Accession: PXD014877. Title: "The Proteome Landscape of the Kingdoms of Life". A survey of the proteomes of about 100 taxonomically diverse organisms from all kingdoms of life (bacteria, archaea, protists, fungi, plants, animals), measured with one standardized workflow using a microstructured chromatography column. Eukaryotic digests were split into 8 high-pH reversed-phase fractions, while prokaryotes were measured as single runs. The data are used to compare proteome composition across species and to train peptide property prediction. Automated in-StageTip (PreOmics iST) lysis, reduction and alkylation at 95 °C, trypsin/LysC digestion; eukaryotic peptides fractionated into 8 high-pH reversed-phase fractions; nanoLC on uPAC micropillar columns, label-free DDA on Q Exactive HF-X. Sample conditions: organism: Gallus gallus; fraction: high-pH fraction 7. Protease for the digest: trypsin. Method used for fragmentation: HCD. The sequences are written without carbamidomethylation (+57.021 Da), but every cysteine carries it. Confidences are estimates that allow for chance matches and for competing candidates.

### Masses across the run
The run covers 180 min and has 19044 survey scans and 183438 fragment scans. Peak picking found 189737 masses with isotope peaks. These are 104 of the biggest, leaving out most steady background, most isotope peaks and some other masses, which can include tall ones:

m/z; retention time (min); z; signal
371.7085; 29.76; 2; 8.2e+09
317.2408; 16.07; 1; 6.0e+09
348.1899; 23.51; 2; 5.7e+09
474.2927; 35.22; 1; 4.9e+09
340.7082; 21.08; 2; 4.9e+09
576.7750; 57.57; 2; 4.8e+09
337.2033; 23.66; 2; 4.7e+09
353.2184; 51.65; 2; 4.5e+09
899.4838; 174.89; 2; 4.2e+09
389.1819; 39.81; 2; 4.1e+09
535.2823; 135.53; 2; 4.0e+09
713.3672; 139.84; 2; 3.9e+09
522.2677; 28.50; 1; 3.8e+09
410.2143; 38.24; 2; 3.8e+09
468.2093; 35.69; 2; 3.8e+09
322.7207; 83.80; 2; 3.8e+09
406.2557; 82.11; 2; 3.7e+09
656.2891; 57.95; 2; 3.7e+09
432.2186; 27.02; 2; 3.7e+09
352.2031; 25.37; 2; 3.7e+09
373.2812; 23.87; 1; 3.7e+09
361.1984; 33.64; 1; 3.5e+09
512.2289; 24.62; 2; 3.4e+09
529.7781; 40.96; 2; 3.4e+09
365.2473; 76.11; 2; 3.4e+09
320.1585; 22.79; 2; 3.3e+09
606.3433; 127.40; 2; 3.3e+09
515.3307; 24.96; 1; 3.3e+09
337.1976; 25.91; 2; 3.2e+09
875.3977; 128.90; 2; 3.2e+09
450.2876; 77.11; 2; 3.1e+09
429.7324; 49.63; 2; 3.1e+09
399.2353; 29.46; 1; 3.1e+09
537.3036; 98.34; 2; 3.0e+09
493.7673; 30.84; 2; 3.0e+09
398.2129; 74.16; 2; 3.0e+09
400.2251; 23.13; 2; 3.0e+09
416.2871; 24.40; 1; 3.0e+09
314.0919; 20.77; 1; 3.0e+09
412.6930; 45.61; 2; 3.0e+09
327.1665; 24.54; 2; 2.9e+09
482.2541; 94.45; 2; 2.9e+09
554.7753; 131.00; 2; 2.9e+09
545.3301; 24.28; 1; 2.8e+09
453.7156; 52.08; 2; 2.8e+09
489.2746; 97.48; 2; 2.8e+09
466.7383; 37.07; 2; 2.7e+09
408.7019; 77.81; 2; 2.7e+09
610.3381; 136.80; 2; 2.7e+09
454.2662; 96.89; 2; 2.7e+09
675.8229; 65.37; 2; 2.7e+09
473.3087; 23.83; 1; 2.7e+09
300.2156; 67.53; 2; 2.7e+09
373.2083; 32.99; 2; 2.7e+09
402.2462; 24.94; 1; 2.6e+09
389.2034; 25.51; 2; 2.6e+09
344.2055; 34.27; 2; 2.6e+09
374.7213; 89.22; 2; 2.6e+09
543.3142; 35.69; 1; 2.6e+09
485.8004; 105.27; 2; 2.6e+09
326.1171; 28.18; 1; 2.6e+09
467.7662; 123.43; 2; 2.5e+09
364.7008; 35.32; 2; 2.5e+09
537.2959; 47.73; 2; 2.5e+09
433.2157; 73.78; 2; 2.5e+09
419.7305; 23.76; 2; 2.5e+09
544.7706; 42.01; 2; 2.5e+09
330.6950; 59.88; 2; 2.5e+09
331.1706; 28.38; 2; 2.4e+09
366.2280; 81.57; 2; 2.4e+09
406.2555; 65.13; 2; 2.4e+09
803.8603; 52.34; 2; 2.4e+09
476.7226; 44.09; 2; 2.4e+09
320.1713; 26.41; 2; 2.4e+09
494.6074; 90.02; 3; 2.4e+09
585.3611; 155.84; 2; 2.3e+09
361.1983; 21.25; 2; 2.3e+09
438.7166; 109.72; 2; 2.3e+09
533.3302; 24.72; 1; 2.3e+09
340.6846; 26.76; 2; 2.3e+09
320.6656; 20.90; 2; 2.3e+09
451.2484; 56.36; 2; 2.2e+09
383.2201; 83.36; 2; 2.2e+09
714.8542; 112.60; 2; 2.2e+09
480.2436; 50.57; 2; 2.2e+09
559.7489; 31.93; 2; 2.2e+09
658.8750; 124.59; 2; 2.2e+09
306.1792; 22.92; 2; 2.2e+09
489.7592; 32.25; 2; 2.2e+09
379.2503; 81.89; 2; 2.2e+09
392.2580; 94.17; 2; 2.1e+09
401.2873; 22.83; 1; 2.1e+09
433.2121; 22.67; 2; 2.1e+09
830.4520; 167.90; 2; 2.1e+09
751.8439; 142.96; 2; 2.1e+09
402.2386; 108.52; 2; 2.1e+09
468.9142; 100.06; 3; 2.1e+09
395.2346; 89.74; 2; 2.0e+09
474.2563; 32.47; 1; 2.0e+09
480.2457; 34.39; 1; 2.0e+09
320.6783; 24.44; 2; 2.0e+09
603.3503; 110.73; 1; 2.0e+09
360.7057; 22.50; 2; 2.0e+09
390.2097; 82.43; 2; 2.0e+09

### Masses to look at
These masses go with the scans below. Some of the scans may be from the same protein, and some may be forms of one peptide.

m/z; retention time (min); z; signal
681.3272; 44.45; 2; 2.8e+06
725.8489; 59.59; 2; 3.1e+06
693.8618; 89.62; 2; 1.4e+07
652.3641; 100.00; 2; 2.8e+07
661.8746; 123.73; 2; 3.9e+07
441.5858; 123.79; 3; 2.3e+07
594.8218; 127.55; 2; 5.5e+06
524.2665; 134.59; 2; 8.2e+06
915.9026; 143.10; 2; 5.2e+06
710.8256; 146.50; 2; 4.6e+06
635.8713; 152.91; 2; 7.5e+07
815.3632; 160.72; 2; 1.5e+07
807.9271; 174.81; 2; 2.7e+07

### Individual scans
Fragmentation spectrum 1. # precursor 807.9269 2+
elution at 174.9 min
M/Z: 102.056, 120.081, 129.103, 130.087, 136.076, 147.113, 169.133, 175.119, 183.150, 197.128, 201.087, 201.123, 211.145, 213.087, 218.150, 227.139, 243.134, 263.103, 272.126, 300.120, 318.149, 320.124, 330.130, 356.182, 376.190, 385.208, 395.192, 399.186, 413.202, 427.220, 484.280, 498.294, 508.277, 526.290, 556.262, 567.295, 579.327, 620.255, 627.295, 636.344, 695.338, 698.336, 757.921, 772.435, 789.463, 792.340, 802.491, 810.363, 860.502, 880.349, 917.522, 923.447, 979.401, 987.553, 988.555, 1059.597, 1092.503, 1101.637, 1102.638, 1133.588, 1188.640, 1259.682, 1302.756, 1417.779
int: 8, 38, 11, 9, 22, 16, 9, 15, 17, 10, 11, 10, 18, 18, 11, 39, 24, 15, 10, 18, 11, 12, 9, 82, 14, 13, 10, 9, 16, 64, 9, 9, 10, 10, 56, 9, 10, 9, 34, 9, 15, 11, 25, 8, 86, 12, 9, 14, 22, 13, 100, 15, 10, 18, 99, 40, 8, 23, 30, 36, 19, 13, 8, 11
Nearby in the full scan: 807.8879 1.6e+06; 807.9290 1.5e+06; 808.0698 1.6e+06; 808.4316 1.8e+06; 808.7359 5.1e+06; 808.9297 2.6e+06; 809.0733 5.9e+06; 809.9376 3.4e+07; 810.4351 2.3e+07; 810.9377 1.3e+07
Peaks accounted for:
175.119 → y1 +R
579.327 → y5
789.463 → y7 +PL
860.502 → y8 +A
917.522 → y9 +G
988.555 → y10 +A
1059.597 → y11 +A
1188.640 → y12 +E
1259.682 → y13 +A
227.139 → b2 +(ac)-AL
356.182 → b3 +E
427.220 → b4 +A
556.262 → b5 +E
627.295 → b6 +A
698.336 → b7 +A
923.447 → b10 +GAP
772.435 → y7-NH3
183.150 → internal PL-CO
201.087 → internal EA
211.145 → internal PL
243.134 → internal LE
272.126 → internal AEA
330.130 → internal EAE
102.056 → Imm-E
120.081 → Imm-F
Call: (ac)-ALEAEAAGAPLGSFLR
Match probability: 0.99
Another precursor seems to contribute: YEDGVLDPSSIIPLIDGGTEGFK, charge 3, m/z 808.07; its peaks: y1 147.113, y7 695.338, b7 792.340, y8 810.363, y11 1133.588

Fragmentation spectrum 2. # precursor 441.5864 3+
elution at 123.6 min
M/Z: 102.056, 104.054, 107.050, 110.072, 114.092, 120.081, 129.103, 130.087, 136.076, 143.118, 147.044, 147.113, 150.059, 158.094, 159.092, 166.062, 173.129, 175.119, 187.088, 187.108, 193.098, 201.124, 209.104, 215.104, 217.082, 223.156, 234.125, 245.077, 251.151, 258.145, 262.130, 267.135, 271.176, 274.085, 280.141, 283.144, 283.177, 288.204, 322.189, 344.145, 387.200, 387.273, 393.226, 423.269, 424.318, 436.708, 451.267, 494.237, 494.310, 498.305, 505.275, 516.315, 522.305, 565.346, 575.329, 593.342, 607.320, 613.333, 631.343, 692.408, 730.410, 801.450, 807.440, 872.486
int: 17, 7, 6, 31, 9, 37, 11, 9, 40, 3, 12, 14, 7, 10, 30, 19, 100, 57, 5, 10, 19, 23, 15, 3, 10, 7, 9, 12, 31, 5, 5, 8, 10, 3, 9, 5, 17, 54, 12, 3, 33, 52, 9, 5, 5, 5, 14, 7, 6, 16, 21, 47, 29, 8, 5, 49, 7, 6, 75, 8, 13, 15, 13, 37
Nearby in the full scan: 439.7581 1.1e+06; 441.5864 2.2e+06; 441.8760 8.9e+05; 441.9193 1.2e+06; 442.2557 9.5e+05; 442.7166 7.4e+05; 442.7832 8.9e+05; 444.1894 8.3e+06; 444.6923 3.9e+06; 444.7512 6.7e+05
Peaks accounted for:
175.119 → y1 +R
288.204 → y2 +L
387.273 → y3 +V
516.315 → y4 +E
631.343 → y5 +D
730.410 → y6 +V
801.450 → y7 +A
872.486 → y8 +A
505.275 → y9 2+ +H
201.124 → b2 +SL
451.267 → b4 +IH
522.305 → b5 +A
593.342 → b6 +A
692.408 → b7 +V
807.440 → b8 +D
158.094 → y1-NH3
271.176 → y2-NH3
498.305 → y4-H2O
613.333 → y5-H2O
575.329 → b6-H2O
173.129 → a2
423.269 → a4
494.310 → a5
565.346 → a6
187.108 → internal VD-CO
209.104 → internal HA
215.104 → internal VD
217.082 → internal DE-CO
223.156 → internal IH-CO
245.077 → internal DE
251.151 → internal IH
280.141 → internal HAA
322.189 → internal IHA
344.145 → internal VDE
393.226 → internal IHAA
102.056 → Imm-E
110.072 → Imm-H
Call: SLIHAAVDEVLR
Match probability: 0.99

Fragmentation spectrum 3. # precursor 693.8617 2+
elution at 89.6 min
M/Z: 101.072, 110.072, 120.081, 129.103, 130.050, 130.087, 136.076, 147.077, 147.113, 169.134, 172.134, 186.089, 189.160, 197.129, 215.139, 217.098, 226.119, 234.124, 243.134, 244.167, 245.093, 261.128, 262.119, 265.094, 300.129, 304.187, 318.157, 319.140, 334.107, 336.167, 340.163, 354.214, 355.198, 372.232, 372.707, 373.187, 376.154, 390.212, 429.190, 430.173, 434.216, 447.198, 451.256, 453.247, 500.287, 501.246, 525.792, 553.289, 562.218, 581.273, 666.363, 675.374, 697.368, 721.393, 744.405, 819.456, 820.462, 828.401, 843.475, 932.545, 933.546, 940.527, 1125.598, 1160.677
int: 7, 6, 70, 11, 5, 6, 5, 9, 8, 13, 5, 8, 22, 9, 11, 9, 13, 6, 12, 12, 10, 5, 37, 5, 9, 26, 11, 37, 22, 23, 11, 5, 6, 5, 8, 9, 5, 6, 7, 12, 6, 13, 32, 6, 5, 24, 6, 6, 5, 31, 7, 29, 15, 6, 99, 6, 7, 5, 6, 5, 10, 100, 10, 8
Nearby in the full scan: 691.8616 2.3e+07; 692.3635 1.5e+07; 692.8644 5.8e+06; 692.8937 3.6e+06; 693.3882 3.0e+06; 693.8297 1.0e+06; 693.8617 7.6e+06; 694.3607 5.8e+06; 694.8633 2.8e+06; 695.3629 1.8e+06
Peaks accounted for:
147.113 → y1 +K
244.167 → y2 +P
500.287 → y4 +QQ
744.405 → y6 +PF
372.707 → y6 2+
843.475 → y7 +V
940.527 → y8 +P
1125.598 → y10 +GQ
262.119 → b2 +FN
319.140 → b3 +G
447.198 → b4 +Q
129.103 → y1-H2O
130.087 → y1-NH3
354.214 → y3-H2O
355.198 → y3-NH3
245.093 → b2-NH3
429.190 → b4-H2O
430.173 → b4-NH3
234.124 → a2
169.134 → internal PV-CO
186.089 → internal GQ
197.129 → internal PV
226.119 → internal QP
300.129 → internal NGQ
373.187 → internal PFQ
501.246 → internal PFQQ
697.368 → internal PVPFQQ
101.072 → Imm-Q
120.081 → Imm-F
Call: FNGQPVPFQQPK
Match probability: 0.99

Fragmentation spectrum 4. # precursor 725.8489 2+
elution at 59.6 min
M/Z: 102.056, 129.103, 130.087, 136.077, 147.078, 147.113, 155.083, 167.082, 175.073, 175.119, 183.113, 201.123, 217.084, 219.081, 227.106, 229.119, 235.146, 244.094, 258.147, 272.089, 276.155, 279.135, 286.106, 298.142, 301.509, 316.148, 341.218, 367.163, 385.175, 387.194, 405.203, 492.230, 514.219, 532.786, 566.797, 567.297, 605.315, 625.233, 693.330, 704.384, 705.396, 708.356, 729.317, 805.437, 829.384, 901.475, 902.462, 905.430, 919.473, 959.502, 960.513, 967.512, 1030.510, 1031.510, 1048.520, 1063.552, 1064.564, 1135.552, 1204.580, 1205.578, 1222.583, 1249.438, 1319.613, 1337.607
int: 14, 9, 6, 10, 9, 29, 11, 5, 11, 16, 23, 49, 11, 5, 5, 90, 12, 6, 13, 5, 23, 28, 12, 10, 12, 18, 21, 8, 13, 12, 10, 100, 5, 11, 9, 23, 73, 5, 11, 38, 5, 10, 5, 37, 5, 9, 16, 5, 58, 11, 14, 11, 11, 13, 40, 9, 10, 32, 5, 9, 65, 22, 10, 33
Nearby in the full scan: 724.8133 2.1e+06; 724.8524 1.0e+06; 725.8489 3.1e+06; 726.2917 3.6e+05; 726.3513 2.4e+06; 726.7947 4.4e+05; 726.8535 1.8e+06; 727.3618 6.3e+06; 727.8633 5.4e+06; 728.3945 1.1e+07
Peaks accounted for:
147.113 → y1 +K
276.155 → y2 +E
405.203 → y3 +E
492.230 → y4 +S
605.315 → y5 +I
704.384 → y6 +V
805.437 → y7 +T
919.473 → y8 +N
1048.520 → y9 +E
1135.552 → y10 +S
1222.583 → y11 +S
1337.607 → y12 +D
229.119 → b2 +LD
316.148 → b3 +S
129.103 → y1-H2O
130.087 → y1-NH3
258.147 → y2-H2O
901.475 → y8-H2O
1030.510 → y9-H2O
1204.580 → y11-H2O
1319.613 → y12-H2O
298.142 → b3-H2O
385.175 → b4-H2O
514.219 → b5-H2O
201.123 → a2
147.078 → internal SS-CO
175.073 → internal SS
217.084 → internal SE
244.094 → internal EN
102.056 → Imm-E
1031.510 → y9-H2O iso1
Call: LDSSENTVISEEK
Match probability: 0.99

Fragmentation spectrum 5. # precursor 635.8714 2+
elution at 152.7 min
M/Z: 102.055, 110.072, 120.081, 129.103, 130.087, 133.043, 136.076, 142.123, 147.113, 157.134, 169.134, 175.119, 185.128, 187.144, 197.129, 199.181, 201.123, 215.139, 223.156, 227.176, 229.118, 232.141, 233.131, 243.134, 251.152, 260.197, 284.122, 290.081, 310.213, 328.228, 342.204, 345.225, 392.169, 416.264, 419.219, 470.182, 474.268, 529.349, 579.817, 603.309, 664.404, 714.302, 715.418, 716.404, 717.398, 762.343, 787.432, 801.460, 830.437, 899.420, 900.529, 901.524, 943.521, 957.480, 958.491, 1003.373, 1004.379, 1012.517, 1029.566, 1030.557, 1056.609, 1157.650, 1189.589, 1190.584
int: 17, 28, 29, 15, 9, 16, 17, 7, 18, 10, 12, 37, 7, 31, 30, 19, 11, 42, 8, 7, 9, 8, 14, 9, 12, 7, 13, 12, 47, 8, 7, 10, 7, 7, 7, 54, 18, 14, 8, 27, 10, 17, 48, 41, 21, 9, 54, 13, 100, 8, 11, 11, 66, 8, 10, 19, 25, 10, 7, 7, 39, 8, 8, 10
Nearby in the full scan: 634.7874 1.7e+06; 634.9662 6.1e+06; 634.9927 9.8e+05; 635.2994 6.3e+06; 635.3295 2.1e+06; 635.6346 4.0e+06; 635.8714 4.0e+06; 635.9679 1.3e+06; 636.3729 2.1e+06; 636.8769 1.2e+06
Peaks accounted for:
175.119 → y1 +R
416.264 → y3 +LQ
529.349 → y4 +L
715.418 → y6 +GE
830.437 → y7 +D
943.521 → y8 +L
1056.609 → y9 +L
1157.650 → y10 +T
215.139 → b2 +LT
328.228 → b3 +L
197.129 → b2-H2O
310.213 → b3-H2O
187.144 → a2
342.204 → internal LLD
102.055 → Imm-E
Call: LTLLDGELLQR
Match probability: 0.99

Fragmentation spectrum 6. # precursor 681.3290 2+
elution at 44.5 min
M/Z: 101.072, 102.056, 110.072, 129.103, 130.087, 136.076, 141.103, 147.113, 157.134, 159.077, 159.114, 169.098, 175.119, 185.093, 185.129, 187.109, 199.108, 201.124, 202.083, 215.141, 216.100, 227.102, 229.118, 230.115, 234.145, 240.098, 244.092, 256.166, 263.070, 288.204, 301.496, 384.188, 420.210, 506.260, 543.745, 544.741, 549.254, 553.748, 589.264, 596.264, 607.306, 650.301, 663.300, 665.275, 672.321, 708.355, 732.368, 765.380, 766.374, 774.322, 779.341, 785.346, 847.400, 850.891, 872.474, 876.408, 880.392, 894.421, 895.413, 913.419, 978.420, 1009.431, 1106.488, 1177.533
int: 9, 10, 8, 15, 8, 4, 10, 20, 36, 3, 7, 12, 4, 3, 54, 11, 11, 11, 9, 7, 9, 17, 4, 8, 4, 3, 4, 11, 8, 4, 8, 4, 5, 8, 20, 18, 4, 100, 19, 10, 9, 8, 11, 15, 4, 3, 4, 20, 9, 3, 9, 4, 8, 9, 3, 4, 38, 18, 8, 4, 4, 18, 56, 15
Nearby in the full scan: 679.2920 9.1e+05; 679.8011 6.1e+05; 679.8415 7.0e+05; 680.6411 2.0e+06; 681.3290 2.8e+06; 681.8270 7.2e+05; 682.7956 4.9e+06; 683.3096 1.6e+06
Peaks accounted for:
147.113 → y1 +K
420.210 → y4 +GSE
549.254 → y5 +E
650.301 → y6 +T
779.341 → y7 +E
880.392 → y8 +T
1009.431 → y9 +E
1106.488 → y10 +P
553.748 → y10 2+
1177.533 → y11 +A
589.264 → y11 2+
185.129 → b2 +AL
256.166 → b3 +A
129.103 → y1-H2O
130.087 → y1-NH3
544.741 → y10-H2O 2+
157.134 → a2
672.321 → prec-H2O 2+
141.103 → internal AP-CO
169.098 → internal AP
199.108 → internal PE-CO
227.102 → internal PE
102.056 → Imm-E
Call: ALAPETETEGSEK
Match probability: 0.90

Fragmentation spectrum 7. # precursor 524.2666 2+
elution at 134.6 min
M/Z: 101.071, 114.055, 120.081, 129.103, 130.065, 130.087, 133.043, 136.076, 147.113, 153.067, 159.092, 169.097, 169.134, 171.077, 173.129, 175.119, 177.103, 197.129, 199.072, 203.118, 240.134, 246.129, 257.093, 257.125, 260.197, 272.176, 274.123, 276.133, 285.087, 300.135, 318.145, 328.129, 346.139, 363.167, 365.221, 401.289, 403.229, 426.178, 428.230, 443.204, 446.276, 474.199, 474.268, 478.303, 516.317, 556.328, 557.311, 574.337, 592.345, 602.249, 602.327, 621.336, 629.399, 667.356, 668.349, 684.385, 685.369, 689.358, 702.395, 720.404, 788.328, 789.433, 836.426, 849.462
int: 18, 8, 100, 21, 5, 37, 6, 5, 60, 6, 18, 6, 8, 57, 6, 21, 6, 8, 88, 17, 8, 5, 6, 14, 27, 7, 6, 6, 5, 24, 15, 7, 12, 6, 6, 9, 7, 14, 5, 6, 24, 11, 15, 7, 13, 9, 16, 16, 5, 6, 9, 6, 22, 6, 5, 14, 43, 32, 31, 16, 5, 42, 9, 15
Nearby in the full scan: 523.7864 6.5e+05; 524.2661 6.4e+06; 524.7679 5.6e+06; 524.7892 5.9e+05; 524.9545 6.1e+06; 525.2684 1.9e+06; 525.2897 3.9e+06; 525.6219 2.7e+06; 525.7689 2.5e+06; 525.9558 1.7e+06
Peaks accounted for: no assignments
Call: not identified

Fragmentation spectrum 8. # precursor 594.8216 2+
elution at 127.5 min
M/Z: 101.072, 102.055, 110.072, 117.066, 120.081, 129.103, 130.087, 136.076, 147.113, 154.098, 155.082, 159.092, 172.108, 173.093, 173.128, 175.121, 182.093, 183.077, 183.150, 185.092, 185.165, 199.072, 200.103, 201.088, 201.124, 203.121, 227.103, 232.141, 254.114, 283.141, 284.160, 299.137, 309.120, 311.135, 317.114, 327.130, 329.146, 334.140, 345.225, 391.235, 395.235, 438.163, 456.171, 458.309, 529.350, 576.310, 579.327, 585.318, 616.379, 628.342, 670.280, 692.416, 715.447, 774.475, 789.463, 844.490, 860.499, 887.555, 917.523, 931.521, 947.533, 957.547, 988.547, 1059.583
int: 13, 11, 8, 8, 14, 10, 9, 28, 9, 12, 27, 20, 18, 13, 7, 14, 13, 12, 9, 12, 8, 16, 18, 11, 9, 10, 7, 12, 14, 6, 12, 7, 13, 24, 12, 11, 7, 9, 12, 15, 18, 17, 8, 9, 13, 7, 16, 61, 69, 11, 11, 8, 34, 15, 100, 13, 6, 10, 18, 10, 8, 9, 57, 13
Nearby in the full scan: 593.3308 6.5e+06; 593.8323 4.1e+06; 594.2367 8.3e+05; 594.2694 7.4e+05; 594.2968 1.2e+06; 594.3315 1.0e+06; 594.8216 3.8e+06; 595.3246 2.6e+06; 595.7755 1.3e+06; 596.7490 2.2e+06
Relative to scan 1, the neutral mass is about 426.21 Da lighter. Recurring here: that scan's y1, y5, y7, y8 and y9. Moved by the same mass: scan 1's b6 to 201.088 (b2 here).
Peaks accounted for:
175.121 → y1 +R
579.327 → y5
692.416 → y6 +L
789.463 → y7 +P
395.235 → y7 2+
860.499 → y8 +A
917.523 → y9 +G
201.088 → b2 +EA
329.146 → b4 +AG
183.077 → b2-H2O
254.114 → b3-H2O
311.135 → b4-H2O
102.055 → a1
173.093 → a2
200.103 → internal AAG
120.081 → Imm-F
Call: EAAGAPLGSFLR
Match probability: 0.99

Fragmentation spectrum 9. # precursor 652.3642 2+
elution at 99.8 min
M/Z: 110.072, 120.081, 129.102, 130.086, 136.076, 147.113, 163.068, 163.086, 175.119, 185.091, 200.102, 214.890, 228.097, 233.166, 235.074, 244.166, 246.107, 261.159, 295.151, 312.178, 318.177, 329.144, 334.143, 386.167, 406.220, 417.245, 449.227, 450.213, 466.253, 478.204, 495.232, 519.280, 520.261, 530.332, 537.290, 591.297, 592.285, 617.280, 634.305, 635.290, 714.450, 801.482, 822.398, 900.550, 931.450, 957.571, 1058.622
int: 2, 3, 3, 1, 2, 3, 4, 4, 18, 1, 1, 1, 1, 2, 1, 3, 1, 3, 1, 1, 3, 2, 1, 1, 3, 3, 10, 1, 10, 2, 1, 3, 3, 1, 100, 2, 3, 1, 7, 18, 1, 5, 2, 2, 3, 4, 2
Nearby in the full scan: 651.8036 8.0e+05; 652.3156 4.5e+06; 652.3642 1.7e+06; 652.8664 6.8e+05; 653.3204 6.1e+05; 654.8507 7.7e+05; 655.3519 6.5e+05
Peaks accounted for:
147.113 → y1 +K
261.159 → y2 +N
318.177 → y3 +G
417.245 → y4 +V
530.332 → y5 +I
714.450 → y7 +AL
801.482 → y8 +S
900.550 → y9 +V
957.571 → y10 +G
1058.622 → y11 +T
246.107 → b3 +SGT
129.102 → y1-H2O
130.086 → y1-NH3
228.097 → b3-H2O
329.144 → b4-H2O
386.167 → b5-H2O
Call: SGTTGVSALIVGNK
Match probability: 0.90

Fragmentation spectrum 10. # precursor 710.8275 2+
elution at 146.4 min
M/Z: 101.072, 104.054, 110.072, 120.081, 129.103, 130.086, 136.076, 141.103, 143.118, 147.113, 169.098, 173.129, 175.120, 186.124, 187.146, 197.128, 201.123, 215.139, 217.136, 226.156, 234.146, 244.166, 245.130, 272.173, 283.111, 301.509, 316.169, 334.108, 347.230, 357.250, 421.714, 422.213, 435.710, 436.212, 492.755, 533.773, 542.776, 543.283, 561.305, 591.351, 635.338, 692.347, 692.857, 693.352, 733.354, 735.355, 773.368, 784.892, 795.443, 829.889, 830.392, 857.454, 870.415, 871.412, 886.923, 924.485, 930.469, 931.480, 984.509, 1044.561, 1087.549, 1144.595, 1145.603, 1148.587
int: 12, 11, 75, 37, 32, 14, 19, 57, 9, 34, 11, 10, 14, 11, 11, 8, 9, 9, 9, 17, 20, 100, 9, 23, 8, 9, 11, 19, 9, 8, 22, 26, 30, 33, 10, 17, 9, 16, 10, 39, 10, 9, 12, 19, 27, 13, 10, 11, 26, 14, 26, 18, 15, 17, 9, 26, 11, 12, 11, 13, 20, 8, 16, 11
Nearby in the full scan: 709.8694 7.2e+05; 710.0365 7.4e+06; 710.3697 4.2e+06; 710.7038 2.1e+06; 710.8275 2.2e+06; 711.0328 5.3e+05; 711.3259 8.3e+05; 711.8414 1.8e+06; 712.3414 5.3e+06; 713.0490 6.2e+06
Peaks accounted for:
147.113 → y1 +K
234.146 → y2 +S
347.230 → y3 +L
591.351 → y5 +PF
795.443 → y7 +GF
924.485 → y8 +E
1087.549 → y9 +Y
334.108 → b3 +ADM(ox)
129.103 → y1-H2O
130.086 → y1-NH3
104.054 → Imm-M
120.081 → Imm-F
136.076 → Imm-Y
Call: ADM(ox)YEGFPFLSK
Match probability: 0.95

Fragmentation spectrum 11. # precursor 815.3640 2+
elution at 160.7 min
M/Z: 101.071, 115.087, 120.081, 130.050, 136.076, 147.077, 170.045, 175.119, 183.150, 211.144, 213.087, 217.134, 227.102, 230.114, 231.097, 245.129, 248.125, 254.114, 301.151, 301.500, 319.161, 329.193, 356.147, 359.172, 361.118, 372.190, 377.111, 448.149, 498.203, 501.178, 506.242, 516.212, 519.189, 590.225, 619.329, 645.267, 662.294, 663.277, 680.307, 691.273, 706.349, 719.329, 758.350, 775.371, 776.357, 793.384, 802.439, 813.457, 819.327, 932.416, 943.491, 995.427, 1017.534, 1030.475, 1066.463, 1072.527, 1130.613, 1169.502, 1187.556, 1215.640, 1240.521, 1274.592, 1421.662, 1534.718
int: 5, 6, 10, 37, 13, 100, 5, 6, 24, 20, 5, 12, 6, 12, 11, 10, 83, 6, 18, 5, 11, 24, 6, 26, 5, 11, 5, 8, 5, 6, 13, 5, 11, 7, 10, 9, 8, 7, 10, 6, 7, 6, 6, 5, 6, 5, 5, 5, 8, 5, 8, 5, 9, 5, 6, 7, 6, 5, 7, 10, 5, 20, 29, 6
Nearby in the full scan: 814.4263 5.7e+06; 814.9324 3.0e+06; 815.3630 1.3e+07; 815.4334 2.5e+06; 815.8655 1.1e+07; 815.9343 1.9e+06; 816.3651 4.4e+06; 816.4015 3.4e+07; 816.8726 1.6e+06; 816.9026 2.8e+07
Peaks accounted for:
147.077 → y1 +Q
248.125 → y2 +T
319.161 → y3 +A
680.307 → b6
793.384 → b7 +L
1169.502 → b10 +SCE
1240.521 → b11 +A
130.050 → y1-NH3
230.114 → y2-H2O
231.097 → y2-NH3
301.151 → y3-H2O
372.190 → y4-H2O
819.327 → y8-H2O
932.416 → y9-H2O
254.114 → b3-H2O
516.212 → b5-NH3
662.294 → b6-H2O
663.277 → b6-NH3
775.371 → b7-H2O
776.357 → b7-NH3
217.134 → internal PF-CO
245.129 → internal PF
359.172 → internal PFN
361.118 → internal CEA
377.111 → internal SCE
448.149 → internal SCEA
506.242 → internal PFNF
619.329 → internal PFNFL
101.071 → Imm-Q
120.081 → Imm-F
Call: SSPFNFLSCEAAATQ
Match probability: 0.99

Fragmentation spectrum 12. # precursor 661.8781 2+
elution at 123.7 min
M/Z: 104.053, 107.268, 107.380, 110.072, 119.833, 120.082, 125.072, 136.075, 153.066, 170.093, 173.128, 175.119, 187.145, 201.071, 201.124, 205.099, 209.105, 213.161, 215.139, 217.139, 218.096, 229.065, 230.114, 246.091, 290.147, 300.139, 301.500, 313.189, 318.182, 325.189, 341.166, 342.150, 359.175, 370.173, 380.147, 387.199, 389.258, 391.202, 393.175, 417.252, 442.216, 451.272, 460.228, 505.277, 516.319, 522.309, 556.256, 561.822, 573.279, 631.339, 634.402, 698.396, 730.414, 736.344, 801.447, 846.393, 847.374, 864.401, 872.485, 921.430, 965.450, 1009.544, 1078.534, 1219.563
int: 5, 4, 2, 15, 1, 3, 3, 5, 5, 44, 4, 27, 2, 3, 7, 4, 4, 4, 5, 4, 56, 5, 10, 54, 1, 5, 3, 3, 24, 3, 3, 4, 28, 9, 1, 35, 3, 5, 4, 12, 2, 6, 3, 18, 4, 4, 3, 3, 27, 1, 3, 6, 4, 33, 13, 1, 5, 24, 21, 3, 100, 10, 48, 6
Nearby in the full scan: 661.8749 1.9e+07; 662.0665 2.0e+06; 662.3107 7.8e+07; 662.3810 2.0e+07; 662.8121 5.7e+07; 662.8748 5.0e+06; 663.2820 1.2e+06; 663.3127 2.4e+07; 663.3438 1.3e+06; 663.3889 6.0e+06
Same neutral mass as scan 2, in a different charge state and at about the same time. Shared peaks include scan 2's b5, y1, y4, y5, y6, y7, y8 and y9 2+.
Peaks accounted for:
175.119 → y1 +R
516.319 → y4 +EVL
631.339 → y5 +D
730.414 → y6 +V
801.447 → y7 +A
872.485 → y8 +A
1009.544 → y9 +H
505.277 → y9 2+
561.822 → y10 2+ +I
201.124 → b2 +SL
451.272 → b4 +IH
522.309 → b5 +A
173.128 → a2
110.072 → Imm-H
Call: SLIHAAVDEVLR
Match probability: 0.99

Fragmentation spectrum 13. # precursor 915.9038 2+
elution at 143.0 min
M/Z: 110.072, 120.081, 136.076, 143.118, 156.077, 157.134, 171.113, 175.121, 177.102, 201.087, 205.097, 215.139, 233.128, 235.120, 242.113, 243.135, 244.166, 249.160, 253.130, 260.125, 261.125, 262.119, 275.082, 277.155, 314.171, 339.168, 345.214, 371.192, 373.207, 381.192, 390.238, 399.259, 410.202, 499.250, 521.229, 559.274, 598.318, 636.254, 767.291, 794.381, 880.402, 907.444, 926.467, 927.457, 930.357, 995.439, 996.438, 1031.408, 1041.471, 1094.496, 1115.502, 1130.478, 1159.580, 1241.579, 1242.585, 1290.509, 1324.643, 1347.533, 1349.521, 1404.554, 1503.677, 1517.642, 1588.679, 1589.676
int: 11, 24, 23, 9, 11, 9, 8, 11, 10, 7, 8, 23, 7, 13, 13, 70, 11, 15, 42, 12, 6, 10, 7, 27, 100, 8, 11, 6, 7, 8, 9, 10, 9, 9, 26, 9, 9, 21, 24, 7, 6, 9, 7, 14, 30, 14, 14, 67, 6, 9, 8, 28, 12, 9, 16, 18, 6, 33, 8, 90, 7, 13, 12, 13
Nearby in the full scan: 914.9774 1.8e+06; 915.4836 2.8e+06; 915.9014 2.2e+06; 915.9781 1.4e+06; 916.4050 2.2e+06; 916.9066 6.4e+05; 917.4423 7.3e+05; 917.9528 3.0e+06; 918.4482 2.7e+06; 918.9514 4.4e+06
Peaks accounted for:
175.121 → y1 +R
521.229 → y3 +CW
636.254 → y4 +D
767.291 → y5 +M
930.357 → y6 +Y
1031.408 → y7 +T
1130.478 → y8 +V
1290.509 → y9 +C
1347.533 → y10 +G
1404.554 → y11 +G
1517.642 → y12 +L
1588.679 → y13 +A
243.135 → b2 +IE
314.171 → b3 +A
215.139 → a2
143.118 → internal LG-CO
171.113 → internal LG
201.087 → internal EA
275.082 → internal GGC
371.192 → internal EALG
136.076 → Imm-Y
1589.676 → y13 iso1
Call: IEALGGCVTYMDCWR
Match probability: 0.99

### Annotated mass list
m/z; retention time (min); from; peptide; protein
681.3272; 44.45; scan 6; ALAPETETEGSEK; PNPLA8
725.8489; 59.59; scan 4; LDSSENTVISEEK; PNPLA8
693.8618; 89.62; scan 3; FNGQPVPFQQPK; HELLS
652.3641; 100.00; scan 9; SGTTGVSALIVGNK; PPM1F
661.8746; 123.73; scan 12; SLIHAAVDEVLR; PPM1F
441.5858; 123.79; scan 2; SLIHAAVDEVLR; PPM1F
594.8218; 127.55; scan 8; EAAGAPLGSFLR; PPM1F
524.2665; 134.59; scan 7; unknown; -
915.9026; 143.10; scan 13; IEALGGCVTYMDCWR; PPM1F
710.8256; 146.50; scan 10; ADM(ox)YEGFPFLSK; PNPLA8
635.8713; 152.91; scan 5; LTLLDGELLQR; PPM1F
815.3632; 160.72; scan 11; SSPFNFLSCEAAATQ; PPM1F
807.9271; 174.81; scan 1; (ac)-ALEAEAAGAPLGSFLR; PPM1F

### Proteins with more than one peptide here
- Scans 1, 2, 5, 8, 9, 11, 12 and 13: 7 peptides of Protein phosphatase 1F (PPM1F, A0A8V0ZS02). These scans cover residues 2-17, 69-80, 102-112, 237-250, 287-301 and 422-436 of its 436 residues.
- Scans 4, 6 and 10: 3 peptides of PNPLA8 (PNPLA8, B3TZB8). These scans cover residues 256-268, 275-287 and 791-802 of its 803 residues.